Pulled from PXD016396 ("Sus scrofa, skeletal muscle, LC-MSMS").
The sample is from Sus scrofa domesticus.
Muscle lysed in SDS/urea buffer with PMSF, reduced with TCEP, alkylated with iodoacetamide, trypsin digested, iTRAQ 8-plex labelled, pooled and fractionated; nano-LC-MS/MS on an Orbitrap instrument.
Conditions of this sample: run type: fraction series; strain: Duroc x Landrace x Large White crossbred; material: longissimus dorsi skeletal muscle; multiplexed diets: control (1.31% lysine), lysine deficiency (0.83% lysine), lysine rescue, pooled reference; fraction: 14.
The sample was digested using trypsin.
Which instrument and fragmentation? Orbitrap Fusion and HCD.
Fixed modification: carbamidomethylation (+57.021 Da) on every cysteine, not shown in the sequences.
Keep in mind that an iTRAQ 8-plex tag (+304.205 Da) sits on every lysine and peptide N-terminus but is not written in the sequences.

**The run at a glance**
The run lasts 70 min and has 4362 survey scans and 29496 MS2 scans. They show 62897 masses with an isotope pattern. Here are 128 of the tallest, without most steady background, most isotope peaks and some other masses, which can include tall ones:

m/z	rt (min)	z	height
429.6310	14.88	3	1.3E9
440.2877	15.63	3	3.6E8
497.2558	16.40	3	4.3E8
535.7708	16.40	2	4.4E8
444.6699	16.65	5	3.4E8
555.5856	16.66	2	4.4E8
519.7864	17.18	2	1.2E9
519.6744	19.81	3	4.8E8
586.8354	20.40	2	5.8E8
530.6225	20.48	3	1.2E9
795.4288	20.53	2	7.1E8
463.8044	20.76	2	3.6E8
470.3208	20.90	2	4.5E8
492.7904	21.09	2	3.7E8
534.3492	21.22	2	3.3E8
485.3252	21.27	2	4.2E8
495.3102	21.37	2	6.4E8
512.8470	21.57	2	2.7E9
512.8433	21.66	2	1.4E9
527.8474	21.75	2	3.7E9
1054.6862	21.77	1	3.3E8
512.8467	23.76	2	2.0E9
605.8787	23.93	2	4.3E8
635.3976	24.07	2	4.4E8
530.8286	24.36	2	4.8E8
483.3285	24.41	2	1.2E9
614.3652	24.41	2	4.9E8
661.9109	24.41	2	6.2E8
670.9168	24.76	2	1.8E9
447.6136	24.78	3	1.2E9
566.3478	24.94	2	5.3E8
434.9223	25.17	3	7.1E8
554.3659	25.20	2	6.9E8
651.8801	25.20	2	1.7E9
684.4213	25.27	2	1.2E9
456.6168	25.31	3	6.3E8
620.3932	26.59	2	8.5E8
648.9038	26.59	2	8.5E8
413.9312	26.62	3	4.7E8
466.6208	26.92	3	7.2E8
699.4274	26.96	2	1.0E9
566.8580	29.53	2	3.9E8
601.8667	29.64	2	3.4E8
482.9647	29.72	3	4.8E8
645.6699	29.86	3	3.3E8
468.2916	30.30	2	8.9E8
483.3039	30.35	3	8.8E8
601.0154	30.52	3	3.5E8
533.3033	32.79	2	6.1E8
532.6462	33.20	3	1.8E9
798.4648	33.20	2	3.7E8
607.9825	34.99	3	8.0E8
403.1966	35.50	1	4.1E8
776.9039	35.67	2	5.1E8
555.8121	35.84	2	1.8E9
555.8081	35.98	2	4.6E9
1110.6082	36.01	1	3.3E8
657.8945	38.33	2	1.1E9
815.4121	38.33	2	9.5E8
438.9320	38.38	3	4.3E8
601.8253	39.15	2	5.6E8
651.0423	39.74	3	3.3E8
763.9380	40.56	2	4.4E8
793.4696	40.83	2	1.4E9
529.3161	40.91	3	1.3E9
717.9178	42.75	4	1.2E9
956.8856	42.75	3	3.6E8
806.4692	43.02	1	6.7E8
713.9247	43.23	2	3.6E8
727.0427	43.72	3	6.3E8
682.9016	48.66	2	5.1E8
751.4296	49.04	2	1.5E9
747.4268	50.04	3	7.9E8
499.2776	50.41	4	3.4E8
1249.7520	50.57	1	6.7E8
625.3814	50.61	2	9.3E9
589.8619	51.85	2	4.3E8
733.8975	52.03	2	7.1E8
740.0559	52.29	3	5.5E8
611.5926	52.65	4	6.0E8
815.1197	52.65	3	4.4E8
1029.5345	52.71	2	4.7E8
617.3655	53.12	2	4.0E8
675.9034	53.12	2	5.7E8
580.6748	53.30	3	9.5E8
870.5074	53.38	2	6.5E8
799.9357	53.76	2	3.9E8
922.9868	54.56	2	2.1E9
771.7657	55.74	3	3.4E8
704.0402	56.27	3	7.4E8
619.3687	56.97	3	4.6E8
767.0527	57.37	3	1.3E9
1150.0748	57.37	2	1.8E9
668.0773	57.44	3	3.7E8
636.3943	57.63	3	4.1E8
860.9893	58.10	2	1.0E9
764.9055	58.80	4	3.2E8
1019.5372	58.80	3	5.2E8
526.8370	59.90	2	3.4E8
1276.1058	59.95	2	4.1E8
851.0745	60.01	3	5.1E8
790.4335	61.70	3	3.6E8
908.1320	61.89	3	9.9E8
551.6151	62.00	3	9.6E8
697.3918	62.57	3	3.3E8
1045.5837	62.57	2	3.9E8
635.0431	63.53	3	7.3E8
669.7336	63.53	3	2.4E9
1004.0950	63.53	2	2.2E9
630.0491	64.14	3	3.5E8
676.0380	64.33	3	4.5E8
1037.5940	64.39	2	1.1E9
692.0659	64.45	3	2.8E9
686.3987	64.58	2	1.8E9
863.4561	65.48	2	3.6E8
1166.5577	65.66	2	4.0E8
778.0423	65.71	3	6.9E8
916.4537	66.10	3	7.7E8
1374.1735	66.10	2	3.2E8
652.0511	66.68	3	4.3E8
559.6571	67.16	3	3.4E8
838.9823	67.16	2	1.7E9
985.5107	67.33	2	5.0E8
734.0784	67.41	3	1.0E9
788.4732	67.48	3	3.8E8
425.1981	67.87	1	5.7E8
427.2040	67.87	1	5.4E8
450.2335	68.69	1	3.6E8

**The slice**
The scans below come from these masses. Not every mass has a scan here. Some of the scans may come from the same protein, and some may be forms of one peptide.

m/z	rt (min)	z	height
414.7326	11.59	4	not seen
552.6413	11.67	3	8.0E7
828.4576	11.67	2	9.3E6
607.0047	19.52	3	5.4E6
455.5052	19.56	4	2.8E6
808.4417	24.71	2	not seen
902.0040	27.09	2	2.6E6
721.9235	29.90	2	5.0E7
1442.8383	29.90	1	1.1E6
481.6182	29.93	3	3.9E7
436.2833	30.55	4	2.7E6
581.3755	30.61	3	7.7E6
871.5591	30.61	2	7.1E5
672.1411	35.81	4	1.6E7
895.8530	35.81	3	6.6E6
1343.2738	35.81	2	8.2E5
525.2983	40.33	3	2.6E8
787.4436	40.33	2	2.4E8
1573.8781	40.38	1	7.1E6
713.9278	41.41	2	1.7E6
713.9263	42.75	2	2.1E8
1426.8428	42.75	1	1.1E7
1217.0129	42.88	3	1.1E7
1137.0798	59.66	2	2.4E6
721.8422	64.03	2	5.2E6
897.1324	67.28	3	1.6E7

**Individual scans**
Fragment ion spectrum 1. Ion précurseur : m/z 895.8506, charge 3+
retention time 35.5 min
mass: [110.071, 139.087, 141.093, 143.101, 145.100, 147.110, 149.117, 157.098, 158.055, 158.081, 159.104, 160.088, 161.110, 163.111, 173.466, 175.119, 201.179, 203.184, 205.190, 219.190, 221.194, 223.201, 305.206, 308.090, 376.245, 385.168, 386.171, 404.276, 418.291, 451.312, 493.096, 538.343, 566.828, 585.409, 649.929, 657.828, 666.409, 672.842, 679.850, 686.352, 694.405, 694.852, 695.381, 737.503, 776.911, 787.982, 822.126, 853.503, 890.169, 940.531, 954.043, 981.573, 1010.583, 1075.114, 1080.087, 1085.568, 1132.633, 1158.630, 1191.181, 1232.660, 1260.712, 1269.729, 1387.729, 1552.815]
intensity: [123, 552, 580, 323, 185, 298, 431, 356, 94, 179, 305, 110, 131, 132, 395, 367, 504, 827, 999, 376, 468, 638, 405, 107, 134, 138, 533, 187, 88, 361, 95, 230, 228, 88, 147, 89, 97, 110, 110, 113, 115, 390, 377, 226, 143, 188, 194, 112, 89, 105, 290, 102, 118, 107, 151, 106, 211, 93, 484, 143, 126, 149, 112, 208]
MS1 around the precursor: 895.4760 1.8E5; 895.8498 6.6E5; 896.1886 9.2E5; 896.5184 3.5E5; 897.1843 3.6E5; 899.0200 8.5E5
What it could be:
1) KKEFEMSNLQSK (0.90)
Protein: Myosin-1 (MYH1, Q9TV61) (or a close relative)
Fragment ions: 451.312 = y1; 538.343 = y2; 666.409 = y3; 1387.729 = y9; 737.503 = b1; 585.409 = b2++; 649.929 = b3++; 787.982 = b5++; 853.503 = b6++; 954.043 = b8++; 1010.583 = b9++; 890.169 = parent-NH3+++

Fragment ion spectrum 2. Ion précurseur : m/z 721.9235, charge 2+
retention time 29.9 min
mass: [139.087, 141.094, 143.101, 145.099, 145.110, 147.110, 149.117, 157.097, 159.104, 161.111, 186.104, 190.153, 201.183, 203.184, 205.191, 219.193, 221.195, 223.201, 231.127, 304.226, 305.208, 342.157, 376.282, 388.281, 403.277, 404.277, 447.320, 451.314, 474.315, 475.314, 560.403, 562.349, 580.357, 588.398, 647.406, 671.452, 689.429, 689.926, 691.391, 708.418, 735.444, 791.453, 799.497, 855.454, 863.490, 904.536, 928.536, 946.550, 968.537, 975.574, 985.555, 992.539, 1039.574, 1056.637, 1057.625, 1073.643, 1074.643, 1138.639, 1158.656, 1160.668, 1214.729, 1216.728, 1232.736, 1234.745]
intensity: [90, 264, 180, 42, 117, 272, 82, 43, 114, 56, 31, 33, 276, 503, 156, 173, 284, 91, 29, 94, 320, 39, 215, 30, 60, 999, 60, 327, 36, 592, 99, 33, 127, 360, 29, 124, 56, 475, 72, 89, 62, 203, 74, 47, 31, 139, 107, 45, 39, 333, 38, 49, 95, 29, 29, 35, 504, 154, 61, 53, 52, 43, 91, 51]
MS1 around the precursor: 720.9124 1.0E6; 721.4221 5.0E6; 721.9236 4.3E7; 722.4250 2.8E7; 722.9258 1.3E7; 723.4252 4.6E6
What it could be:
1) VALM[Oxidation]QEK (0.99)
Protein: Myosin-1 (MYH1, Q9TV61) (or a close relative)
Fragment ions: 451.314 = y1; 580.357 = y2; 708.418 = y3; 855.454 = y4; 968.537 = y5; 1039.574 = y6; 404.277 = b1; 475.314 = b2; 588.398 = b3; 735.444 = b4; 863.490 = b5; 992.539 = b6; 562.349 = y2-H2O; 691.391 = y3-NH3; 791.453 = y4-CH4SO; 904.536 = y5-CH4SO; 975.574 = y6-CH4SO; 799.497 = b5-CH4SO; 928.536 = b6-CH4SO; 376.282 = a1; 447.320 = a2; 560.403 = a3; 689.926 = parent-CH4SO++

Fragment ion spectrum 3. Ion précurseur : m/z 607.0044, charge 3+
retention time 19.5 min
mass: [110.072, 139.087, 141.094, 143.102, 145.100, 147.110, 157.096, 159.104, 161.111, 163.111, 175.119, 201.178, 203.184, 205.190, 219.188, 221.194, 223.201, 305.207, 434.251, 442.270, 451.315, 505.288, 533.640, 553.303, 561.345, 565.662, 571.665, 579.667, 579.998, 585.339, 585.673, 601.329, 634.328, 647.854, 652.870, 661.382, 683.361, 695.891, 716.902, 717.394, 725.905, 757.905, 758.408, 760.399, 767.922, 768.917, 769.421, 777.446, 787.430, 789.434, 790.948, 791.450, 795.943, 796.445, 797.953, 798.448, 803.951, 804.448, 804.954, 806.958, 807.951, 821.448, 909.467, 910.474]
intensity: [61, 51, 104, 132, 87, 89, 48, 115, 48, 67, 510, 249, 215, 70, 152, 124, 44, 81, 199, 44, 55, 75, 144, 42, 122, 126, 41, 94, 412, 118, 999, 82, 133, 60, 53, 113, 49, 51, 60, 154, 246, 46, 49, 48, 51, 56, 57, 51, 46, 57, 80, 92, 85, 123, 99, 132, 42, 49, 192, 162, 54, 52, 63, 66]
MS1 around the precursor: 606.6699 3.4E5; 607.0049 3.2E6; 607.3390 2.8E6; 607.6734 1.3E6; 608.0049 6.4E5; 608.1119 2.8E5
What it could be:
1) EAEFQKM[Oxidation]RR (0.90)
Protein: Myosin-1 (MYH1, Q9TV61) (or a close relative)
Fragment ions: 175.119 = y1; 434.251 = b1; 505.288 = b2; 634.328 = b3; 909.467 = b5; 585.673 = parent-CH4SO+++; 601.329 = parent-NH3+++; 910.474 = b5 isotope

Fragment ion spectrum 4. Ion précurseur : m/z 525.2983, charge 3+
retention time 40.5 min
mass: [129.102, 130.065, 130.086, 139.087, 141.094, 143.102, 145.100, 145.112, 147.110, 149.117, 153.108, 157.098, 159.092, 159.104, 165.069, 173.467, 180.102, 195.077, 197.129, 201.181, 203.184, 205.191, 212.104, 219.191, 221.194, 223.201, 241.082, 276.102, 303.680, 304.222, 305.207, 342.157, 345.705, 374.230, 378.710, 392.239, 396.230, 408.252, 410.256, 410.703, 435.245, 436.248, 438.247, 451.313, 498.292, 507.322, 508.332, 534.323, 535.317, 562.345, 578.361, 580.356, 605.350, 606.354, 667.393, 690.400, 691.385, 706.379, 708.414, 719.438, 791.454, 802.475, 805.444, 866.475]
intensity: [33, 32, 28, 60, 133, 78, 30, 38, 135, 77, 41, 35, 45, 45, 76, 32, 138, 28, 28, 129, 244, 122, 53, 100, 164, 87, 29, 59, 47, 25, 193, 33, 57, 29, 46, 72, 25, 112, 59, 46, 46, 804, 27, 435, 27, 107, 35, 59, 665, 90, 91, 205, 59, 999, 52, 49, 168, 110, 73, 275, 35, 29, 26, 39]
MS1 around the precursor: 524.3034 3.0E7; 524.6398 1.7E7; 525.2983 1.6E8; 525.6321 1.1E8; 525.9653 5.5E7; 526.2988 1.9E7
Against scan 2, this peptide measures about 131.04 Da heavier. The peaks in common include scan 2's y1, y2 and y3. Shifted by that mass: scan 2's b1 to 535.317 (b2 here), b2 to 606.354 (b3 here), b3 to 719.438 (b4 here), b4 to 866.475 (b5 here).
What it could be:
1) MVALM[Oxidation]QEK (0.99)
Protein: Myosin-1 (MYH1, Q9TV61) (or a close relative)
Fragment ions: 451.313 = y1; 580.356 = y2; 708.414 = y3; 436.248 = b1; 535.317 = b2; 606.354 = b3; 719.438 = b4; 866.475 = b5; 562.345 = y2-H2O; 690.400 = y3-H2O; 691.385 = y3-NH3; 345.705 = y3-H2O++; 791.454 = y4-CH4SO; 802.475 = b5-CH4SO; 408.252 = a1; 507.322 = a2; 578.361 = a3; 276.102 = internal M[Oxidation]Q

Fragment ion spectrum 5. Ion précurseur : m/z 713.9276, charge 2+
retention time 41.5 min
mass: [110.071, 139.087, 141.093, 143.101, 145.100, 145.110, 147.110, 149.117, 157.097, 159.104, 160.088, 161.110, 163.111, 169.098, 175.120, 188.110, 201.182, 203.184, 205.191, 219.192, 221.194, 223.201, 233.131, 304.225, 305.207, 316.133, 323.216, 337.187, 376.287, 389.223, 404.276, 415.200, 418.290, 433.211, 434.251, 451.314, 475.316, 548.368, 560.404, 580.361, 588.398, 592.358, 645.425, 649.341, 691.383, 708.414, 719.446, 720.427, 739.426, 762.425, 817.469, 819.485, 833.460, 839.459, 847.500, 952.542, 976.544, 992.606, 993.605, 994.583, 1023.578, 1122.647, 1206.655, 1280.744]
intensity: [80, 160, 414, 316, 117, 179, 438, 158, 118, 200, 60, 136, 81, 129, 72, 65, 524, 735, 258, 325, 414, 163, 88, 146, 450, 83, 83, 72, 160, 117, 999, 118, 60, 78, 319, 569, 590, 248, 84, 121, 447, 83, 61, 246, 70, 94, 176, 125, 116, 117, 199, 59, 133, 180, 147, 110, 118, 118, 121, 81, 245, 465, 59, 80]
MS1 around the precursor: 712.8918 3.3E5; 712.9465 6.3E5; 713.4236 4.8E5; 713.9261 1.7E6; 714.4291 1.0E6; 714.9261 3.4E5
Compared with scan 2, the neutral mass is about 15.99 Da lighter. Shared peaks include scan 2's b1, b2, b3, y1, y2 and y3. Moved by the same mass: that scan's b4 to 719.446, b5 to 847.500, b6 to 976.544, y4 to 839.459, y5 to 952.542.
What it could be:
1) VALMQEK (0.99)
Protein: Myosin-1 (MYH1, Q9TV61) (or a close relative)
Fragment ions: 451.314 = y1; 580.361 = y2; 708.414 = y3; 839.459 = y4; 952.542 = y5; 1023.578 = y6; 404.276 = b1; 475.316 = b2; 588.398 = b3; 719.446 = b4; 847.500 = b5; 976.544 = b6; 691.383 = y3-NH3; 376.287 = a1; 560.404 = a3

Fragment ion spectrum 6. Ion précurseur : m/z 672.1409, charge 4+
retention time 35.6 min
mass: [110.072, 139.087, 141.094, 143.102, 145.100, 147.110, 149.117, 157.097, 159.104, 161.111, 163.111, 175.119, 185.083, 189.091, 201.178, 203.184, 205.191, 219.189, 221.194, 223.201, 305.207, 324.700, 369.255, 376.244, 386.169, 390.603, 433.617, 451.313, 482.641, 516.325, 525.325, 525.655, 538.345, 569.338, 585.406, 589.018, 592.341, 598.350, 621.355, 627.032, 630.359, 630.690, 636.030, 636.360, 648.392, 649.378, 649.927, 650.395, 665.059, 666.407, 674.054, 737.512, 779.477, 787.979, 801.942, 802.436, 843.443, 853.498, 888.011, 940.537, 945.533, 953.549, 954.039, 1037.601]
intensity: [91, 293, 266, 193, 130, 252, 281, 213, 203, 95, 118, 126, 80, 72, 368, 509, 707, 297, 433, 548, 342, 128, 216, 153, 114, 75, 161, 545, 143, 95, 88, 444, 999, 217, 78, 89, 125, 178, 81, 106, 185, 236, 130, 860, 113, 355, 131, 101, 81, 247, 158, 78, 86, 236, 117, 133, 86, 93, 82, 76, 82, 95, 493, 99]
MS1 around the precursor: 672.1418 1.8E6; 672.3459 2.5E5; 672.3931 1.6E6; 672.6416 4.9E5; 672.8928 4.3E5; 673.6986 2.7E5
Same neutral mass as scan 1, at another charge and at about the same time. Recurring here: that scan's b2++, b3++, b5++, b6++, b8++, y1, y2 and y3.
What it could be:
1) KKEFEMSNLQSK (0.99)
Protein: Myosin-1 (MYH1, Q9TV61) (or a close relative)
Fragment ions: 451.313 = y1; 538.345 = y2; 666.407 = y3; 737.512 = b1; 369.255 = b1++; 585.406 = b2++; 390.603 = b2+++; 649.927 = b3++; 433.617 = b3+++; 482.641 = b4+++; 787.979 = b5++; 525.655 = b5+++; 853.498 = b6++; 569.338 = b6+++; 598.350 = b7+++; 954.039 = b8++; 636.360 = b8+++; 674.054 = b9+++; 648.392 = y3-H2O; 649.378 = y3-NH3; 324.700 = y3-H2O++; 779.477 = b5-NH3++; 888.011 = b7-H2O++; 945.533 = b8-NH3++

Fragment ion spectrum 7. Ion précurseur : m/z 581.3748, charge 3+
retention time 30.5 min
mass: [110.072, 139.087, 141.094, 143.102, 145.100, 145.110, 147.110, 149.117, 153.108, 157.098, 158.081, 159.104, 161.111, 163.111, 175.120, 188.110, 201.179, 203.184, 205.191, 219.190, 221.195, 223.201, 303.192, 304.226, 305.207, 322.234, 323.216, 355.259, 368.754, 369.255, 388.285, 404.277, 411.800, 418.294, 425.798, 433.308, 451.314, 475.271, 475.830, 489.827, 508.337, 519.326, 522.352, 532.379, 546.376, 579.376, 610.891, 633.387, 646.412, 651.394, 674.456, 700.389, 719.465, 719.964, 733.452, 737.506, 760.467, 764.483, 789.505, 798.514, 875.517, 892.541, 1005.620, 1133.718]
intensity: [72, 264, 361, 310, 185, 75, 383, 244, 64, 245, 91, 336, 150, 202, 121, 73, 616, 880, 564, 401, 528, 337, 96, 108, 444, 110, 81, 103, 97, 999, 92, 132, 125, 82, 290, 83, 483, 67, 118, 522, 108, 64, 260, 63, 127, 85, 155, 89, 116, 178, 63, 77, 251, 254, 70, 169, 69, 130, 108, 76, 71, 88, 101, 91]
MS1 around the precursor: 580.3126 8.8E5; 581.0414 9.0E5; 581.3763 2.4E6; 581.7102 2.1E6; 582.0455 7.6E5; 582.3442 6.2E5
What it could be:
1) KIQLEAK (0.99)
Protein: Myosin-1 (MYH1, Q9TV61) (or a close relative)
Fragment ions: 451.314 = y1; 522.352 = y2; 651.394 = y3; 764.483 = y4; 892.541 = y5; 1005.620 = y6; 737.506 = b1; 369.255 = b1++; 425.798 = b2++; 489.827 = b3++; 546.376 = b4++; 610.891 = b5++; 646.412 = b6++; 433.308 = y1-H2O; 633.387 = y3-H2O; 875.517 = y5-NH3

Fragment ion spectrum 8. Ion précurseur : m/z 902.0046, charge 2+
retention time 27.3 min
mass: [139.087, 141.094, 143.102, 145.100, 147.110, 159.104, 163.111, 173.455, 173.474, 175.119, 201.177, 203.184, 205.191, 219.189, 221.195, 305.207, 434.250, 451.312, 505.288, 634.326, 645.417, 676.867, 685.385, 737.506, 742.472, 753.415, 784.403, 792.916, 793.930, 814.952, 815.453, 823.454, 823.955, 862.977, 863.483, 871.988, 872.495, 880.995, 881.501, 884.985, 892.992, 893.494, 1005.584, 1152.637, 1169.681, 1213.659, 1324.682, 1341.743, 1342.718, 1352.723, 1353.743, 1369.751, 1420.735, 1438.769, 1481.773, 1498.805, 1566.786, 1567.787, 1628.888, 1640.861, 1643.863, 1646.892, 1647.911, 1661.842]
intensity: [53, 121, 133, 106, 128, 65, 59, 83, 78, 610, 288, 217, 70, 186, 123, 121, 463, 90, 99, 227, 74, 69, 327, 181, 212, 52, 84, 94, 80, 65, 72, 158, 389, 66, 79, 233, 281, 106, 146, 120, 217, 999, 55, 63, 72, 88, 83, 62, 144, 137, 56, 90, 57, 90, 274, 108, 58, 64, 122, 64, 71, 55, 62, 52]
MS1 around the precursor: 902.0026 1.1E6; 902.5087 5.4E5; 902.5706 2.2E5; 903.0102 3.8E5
Against scan 3, this peptide measures about 16.00 Da lighter. Recurring here: that scan's b1, b2, b3 and y1.
What it could be:
1) EAEFQKMRR (0.90)
Protein: Myosin-1 (MYH1, Q9TV61) (or a close relative)
Fragment ions: 175.119 = y1; 1169.681 = y6; 1369.751 = y8; 685.385 = y8++; 434.250 = b1; 505.288 = b2; 634.326 = b3; 1341.743 = b6; 1628.888 = b8; 814.952 = b8++; 1005.584 = y5-NH3; 1152.637 = y6-NH3; 1352.723 = y8-NH3; 676.867 = y8-NH3++; 892.992 = parent-H2O++; 893.494 = parent-NH3++; 815.453 = b8++ isotope

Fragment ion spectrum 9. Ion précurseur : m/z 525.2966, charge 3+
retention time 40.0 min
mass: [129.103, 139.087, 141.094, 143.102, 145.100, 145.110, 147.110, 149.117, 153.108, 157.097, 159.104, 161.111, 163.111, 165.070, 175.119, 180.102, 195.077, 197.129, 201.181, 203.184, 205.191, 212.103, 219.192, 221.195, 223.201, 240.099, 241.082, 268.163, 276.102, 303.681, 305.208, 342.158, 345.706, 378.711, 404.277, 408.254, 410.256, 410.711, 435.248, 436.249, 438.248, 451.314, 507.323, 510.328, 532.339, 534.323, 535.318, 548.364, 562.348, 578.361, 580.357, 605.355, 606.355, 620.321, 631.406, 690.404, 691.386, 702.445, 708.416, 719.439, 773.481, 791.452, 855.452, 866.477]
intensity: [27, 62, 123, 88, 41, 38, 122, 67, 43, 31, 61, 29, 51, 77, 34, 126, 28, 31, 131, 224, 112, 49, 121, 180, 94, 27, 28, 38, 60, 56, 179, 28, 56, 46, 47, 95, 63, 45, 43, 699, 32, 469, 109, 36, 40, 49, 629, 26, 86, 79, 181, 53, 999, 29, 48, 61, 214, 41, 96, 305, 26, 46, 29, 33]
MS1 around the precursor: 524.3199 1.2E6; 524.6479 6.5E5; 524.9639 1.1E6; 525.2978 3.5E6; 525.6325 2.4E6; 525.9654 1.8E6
Same precursor as scan 4 and at about the same time. The peaks in common include scan 4's b1, b2, b3, b4, b5, y1, y2 and y3.
What it could be:
1) MVALM[Oxidation]QEK (0.99)
Protein: Myosin-1 (MYH1, Q9TV61) (or a close relative)
Fragment ions: 451.314 = y1; 580.357 = y2; 708.416 = y3; 855.452 = y4; 436.249 = b1; 535.318 = b2; 606.355 = b3; 719.439 = b4; 866.477 = b5; 562.348 = y2-H2O; 690.404 = y3-H2O; 691.386 = y3-NH3; 345.706 = y3-H2O++; 791.452 = y4-CH4SO; 408.254 = a1; 507.323 = a2; 578.361 = a3; 276.102 = internal M[Oxidation]Q

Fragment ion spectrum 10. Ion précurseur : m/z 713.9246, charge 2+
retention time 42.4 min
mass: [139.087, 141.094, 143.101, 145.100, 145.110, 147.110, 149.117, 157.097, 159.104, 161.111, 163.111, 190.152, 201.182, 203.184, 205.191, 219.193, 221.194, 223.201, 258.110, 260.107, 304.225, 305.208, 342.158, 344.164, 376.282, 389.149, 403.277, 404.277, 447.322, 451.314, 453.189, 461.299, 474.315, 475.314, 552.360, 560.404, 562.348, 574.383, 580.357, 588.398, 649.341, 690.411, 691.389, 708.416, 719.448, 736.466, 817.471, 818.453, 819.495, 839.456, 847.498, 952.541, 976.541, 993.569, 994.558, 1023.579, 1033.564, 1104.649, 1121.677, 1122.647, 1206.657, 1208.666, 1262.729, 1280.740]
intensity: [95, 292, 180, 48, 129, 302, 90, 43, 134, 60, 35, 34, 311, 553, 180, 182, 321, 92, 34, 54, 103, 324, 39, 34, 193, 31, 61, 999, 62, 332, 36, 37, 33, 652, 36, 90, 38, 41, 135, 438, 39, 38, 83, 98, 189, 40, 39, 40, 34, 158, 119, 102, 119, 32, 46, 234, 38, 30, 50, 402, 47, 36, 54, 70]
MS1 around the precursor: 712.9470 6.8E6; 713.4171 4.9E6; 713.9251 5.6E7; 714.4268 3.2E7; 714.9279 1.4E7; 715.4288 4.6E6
Same precursor as scan 5. Shared peaks include scan 5's b5, b6, y1, y2, y3, y4, y5 and y6.
What it could be:
1) VALMQEK (0.99)
Protein: Myosin-1 (MYH1, Q9TV61) (or a close relative)
Fragment ions: 451.314 = y1; 580.357 = y2; 708.416 = y3; 839.456 = y4; 952.541 = y5; 1023.579 = y6; 404.277 = b1; 475.314 = b2; 588.398 = b3; 719.448 = b4; 847.498 = b5; 976.541 = b6; 562.348 = y2-H2O; 690.411 = y3-H2O; 691.389 = y3-NH3; 376.282 = a1; 447.322 = a2; 560.404 = a3; 258.110 = internal QE; 260.107 = internal MQ; 389.149 = internal MQE

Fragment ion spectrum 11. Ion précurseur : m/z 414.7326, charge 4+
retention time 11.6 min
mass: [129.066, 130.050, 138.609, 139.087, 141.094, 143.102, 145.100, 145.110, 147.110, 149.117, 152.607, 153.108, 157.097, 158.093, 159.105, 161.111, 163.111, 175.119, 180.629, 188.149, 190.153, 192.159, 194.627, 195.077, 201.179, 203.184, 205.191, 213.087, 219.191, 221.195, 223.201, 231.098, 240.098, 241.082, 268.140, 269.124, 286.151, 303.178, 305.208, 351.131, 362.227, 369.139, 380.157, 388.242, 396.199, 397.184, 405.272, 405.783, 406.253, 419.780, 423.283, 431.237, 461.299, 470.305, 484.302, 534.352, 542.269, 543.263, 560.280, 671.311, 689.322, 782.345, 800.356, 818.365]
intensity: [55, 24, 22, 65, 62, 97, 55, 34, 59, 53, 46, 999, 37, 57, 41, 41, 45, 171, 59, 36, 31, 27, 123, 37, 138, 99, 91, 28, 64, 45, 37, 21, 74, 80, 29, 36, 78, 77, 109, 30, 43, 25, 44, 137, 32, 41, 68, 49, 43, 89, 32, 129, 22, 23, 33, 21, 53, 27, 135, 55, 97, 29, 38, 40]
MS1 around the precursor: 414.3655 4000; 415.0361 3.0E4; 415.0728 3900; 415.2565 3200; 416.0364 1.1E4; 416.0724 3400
What it could be:
1) TKEEEQQR (0.99)
Protein: Myosin-1 (MYH1, Q9TV61)
Fragment ions: 175.119 = y1; 303.178 = y2; 431.237 = y3; 560.280 = y4; 689.322 = y5; 818.365 = y6; 419.780 = b2++; 484.302 = b3++; 158.093 = y1-NH3; 286.151 = y2-NH3; 542.269 = y4-H2O; 671.311 = y5-H2O; 800.356 = y6-H2O

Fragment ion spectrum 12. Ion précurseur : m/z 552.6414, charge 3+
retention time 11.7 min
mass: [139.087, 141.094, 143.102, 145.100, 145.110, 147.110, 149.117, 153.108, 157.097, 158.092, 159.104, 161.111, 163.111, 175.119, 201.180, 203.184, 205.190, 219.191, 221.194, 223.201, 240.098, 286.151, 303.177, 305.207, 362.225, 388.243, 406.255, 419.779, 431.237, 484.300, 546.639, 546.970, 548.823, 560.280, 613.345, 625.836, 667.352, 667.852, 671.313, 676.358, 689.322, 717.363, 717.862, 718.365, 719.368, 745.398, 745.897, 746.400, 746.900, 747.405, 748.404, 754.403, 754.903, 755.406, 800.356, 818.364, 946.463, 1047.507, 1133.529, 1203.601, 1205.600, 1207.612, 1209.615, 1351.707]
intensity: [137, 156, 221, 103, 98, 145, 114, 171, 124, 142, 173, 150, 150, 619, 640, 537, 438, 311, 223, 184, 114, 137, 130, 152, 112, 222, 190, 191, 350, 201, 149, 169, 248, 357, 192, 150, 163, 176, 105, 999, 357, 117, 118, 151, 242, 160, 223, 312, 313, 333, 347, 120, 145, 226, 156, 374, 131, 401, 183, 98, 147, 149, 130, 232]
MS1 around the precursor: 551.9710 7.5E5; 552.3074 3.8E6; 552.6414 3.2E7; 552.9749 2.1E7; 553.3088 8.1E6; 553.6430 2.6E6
The same neutral mass as scan 11, in a different charge state and at about the same time. The peaks in common include that scan's b2++, b3++, y1, y2, y3, y4, y5 and y6.
What it could be:
1) TKEEEQQR (0.99)
Protein: Myosin-1 (MYH1, Q9TV61)
Fragment ions: 175.119 = y1; 303.177 = y2; 431.237 = y3; 560.280 = y4; 689.322 = y5; 818.364 = y6; 625.836 = y7++; 406.255 = b1; 419.779 = b2++; 484.300 = b3++; 548.823 = b4++; 613.345 = b5++; 158.092 = y1-NH3; 286.151 = y2-NH3; 671.313 = y5-H2O; 800.356 = y6-H2O; 546.639 = parent-H2O+++; 546.970 = parent-NH3+++

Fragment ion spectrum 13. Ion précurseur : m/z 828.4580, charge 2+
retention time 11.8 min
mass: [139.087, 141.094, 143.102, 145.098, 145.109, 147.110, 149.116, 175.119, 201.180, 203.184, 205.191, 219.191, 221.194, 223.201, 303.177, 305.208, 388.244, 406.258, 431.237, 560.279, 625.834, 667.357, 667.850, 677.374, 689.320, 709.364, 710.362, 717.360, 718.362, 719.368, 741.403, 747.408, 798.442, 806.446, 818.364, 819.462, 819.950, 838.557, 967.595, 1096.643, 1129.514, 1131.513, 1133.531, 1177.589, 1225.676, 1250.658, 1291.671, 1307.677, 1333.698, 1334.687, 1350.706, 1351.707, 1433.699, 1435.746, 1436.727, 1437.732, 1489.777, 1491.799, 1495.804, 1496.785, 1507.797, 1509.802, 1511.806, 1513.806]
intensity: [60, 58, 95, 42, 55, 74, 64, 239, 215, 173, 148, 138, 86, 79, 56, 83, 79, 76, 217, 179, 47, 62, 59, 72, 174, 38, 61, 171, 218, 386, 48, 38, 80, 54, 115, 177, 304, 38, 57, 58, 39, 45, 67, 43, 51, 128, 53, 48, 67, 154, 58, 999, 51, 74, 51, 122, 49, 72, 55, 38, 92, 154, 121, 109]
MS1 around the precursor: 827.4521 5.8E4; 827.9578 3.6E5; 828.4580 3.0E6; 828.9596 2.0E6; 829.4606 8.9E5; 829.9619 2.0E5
Same neutral mass as scan 11, at another charge and at about the same time. Shared peaks include scan 11's y1, y2, y3, y4, y5 and y6.
What it could be:
1) TKEEEQQR (0.99)
Protein: Myosin-1 (MYH1, Q9TV61)
Fragment ions: 175.119 = y1; 303.177 = y2; 431.237 = y3; 560.279 = y4; 689.320 = y5; 818.364 = y6; 1250.658 = y7; 625.834 = y7++; 406.258 = b1; 838.557 = b2; 967.595 = b3; 1096.643 = b4; 1225.676 = b5; 677.374 = b6++; 741.403 = b7++; 819.462 = parent-H2O++; 819.950 = parent-NH3++

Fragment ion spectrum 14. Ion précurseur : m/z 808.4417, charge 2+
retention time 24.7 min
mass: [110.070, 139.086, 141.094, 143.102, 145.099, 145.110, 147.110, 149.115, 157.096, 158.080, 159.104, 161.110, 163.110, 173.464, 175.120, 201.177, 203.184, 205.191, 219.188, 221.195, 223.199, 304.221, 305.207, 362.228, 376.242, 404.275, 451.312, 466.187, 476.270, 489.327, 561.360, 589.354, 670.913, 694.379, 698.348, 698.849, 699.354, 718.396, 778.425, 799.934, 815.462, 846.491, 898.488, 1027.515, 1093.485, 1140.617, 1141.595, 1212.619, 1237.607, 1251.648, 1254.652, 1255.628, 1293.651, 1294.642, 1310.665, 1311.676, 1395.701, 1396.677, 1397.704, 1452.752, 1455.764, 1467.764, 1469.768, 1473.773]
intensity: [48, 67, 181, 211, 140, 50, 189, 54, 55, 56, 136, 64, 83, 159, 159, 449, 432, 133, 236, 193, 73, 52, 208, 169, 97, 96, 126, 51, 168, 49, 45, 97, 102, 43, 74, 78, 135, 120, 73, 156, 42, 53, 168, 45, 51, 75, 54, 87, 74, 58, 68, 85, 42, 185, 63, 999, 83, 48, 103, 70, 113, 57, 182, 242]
What it could be:
1) GNLEKMCR (0.90)
Protein: Myosin-1 (MYH1, Q9TV61) (or a close relative)
Fragment ions: 175.120 = y1; 466.187 = y3; 898.488 = y4; 1027.515 = y5; 1140.617 = y6; 1254.652 = y7; 362.228 = b1; 476.270 = b2; 589.354 = b3; 718.396 = b4; 1237.607 = y7-NH3; 561.360 = a3; 799.934 = parent-NH3++

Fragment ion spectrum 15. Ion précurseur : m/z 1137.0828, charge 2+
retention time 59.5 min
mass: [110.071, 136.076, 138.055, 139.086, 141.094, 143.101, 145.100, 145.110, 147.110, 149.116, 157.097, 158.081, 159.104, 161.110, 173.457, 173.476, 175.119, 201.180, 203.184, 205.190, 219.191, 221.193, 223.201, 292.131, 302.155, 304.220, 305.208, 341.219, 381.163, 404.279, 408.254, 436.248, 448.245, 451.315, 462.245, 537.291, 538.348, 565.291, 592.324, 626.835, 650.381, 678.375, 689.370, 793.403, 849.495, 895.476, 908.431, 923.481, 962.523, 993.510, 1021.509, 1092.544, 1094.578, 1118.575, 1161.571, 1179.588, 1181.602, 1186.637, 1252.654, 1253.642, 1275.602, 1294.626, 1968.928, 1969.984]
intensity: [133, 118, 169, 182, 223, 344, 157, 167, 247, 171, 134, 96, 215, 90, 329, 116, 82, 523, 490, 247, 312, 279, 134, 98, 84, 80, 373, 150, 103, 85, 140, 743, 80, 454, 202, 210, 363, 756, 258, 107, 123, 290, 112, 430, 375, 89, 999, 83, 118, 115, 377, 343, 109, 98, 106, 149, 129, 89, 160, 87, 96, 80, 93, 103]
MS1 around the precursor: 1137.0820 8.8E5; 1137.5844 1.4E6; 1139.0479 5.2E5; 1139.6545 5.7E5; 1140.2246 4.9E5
What it could be:
1) MEIDDLASNME[Dehydrated]TVSK (0.50)
2) MEIDDLASNMET[Dehydrated]VSK (0.35)
Protein: Myosin-1 (MYH1, Q9TV61) (or a close relative)
Fragment ions, assuming the first: 451.315 = y1; 538.348 = y2; 849.495 = y5; 1094.578 = y7; 1181.602 = y8; 1252.654 = y9; 626.835 = y9++; 436.248 = b1; 565.291 = b2; 678.375 = b3; 793.403 = b4; 908.431 = b5; 1021.509 = b6; 1092.544 = b7; 1179.588 = b8; 962.523 = y6-H2O; 1161.571 = b8-H2O; 1275.602 = b9-H2O; 408.254 = a1; 537.291 = a2; 650.381 = a3

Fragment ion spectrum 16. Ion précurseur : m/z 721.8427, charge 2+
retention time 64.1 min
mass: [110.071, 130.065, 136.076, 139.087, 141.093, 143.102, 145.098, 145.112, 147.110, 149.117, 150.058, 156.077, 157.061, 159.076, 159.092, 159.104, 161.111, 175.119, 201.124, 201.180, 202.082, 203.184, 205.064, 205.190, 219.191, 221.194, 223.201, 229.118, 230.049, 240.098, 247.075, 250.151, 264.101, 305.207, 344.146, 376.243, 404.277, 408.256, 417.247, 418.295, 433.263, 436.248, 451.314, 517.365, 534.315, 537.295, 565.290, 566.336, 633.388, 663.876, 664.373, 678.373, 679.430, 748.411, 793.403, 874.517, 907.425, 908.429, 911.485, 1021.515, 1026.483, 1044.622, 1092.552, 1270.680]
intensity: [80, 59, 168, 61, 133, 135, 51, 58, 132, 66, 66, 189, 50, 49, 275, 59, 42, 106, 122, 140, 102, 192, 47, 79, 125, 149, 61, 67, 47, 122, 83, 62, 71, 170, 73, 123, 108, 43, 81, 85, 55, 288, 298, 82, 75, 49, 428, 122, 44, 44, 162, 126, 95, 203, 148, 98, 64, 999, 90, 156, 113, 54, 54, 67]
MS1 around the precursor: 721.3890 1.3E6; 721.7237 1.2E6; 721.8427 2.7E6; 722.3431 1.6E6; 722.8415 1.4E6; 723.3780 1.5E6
What it could be:
1) MEIDDLASNM (0.99)
Protein: Myosin-1 (MYH1, Q9TV61) (or a close relative)
Fragment ions: 150.058 = y1; 264.101 = y2; 436.248 = b1; 565.290 = b2; 678.373 = b3; 793.403 = b4; 908.429 = b5; 1021.515 = b6; 1092.552 = b7; 247.075 = y2-NH3; 408.256 = a1; 537.295 = a2; 344.146 = internal IDD

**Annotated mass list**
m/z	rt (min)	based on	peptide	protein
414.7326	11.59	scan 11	TKEEEQQR	MYH1
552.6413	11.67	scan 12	TKEEEQQR	MYH1
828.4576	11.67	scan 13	TKEEEQQR	MYH1
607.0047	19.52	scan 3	EAEFQKM[Oxidation]RR	MYH1 (or a close relative)
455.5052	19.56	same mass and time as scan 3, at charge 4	EAEFQKM[Oxidation]RR	MYH1 (or a close relative)
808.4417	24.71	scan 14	GNLEKMCR	MYH1 (or a close relative)
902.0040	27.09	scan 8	EAEFQKMRR	MYH1 (or a close relative)
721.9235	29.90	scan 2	VALM[Oxidation]QEK	MYH1 (or a close relative)
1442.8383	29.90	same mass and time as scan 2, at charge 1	VALM[Oxidation]QEK	MYH1 (or a close relative)
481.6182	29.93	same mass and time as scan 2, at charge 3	VALM[Oxidation]QEK	MYH1 (or a close relative)
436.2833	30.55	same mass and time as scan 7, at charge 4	KIQLEAK	MYH1 (or a close relative)
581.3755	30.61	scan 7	KIQLEAK	MYH1 (or a close relative)
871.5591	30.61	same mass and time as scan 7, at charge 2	KIQLEAK	MYH1 (or a close relative)
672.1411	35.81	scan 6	KKEFEMSNLQSK	MYH1 (or a close relative)
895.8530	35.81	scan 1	KKEFEMSNLQSK	MYH1 (or a close relative)
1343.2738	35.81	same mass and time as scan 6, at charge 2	KKEFEMSNLQSK	MYH1 (or a close relative)
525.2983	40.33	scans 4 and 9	MVALM[Oxidation]QEK	MYH1 (or a close relative)
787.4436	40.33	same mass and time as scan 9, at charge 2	MVALM[Oxidation]QEK	MYH1 (or a close relative)
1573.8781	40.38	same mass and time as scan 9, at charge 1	MVALM[Oxidation]QEK	MYH1 (or a close relative)
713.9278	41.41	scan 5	VALMQEK	MYH1 (or a close relative)
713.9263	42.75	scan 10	VALMQEK	MYH1 (or a close relative)
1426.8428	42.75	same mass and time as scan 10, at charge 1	VALMQEK	MYH1 (or a close relative)
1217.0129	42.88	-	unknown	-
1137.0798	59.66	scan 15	MEIDDLASNME[Dehydrated]TVSK (site uncertain)	MYH1 (or a close relative)
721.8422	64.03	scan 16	MEIDDLASNM	MYH1 (or a close relative)
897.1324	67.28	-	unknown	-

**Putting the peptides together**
- Scans 1, 2, 3, 4, 5, 6, 7, 8, 9, 10, 11, 12, 13, 14, 15 and 16: 9 peptides of Myosin-1 (MYH1, Q9TV61). These scans cover residues 881-888, 916-922, 1086-1097, 1172-1180, 1230-1244, 1247-1254 and 1265-1272 of its 1939 residues. 8 of the peptides could also come from a close relative.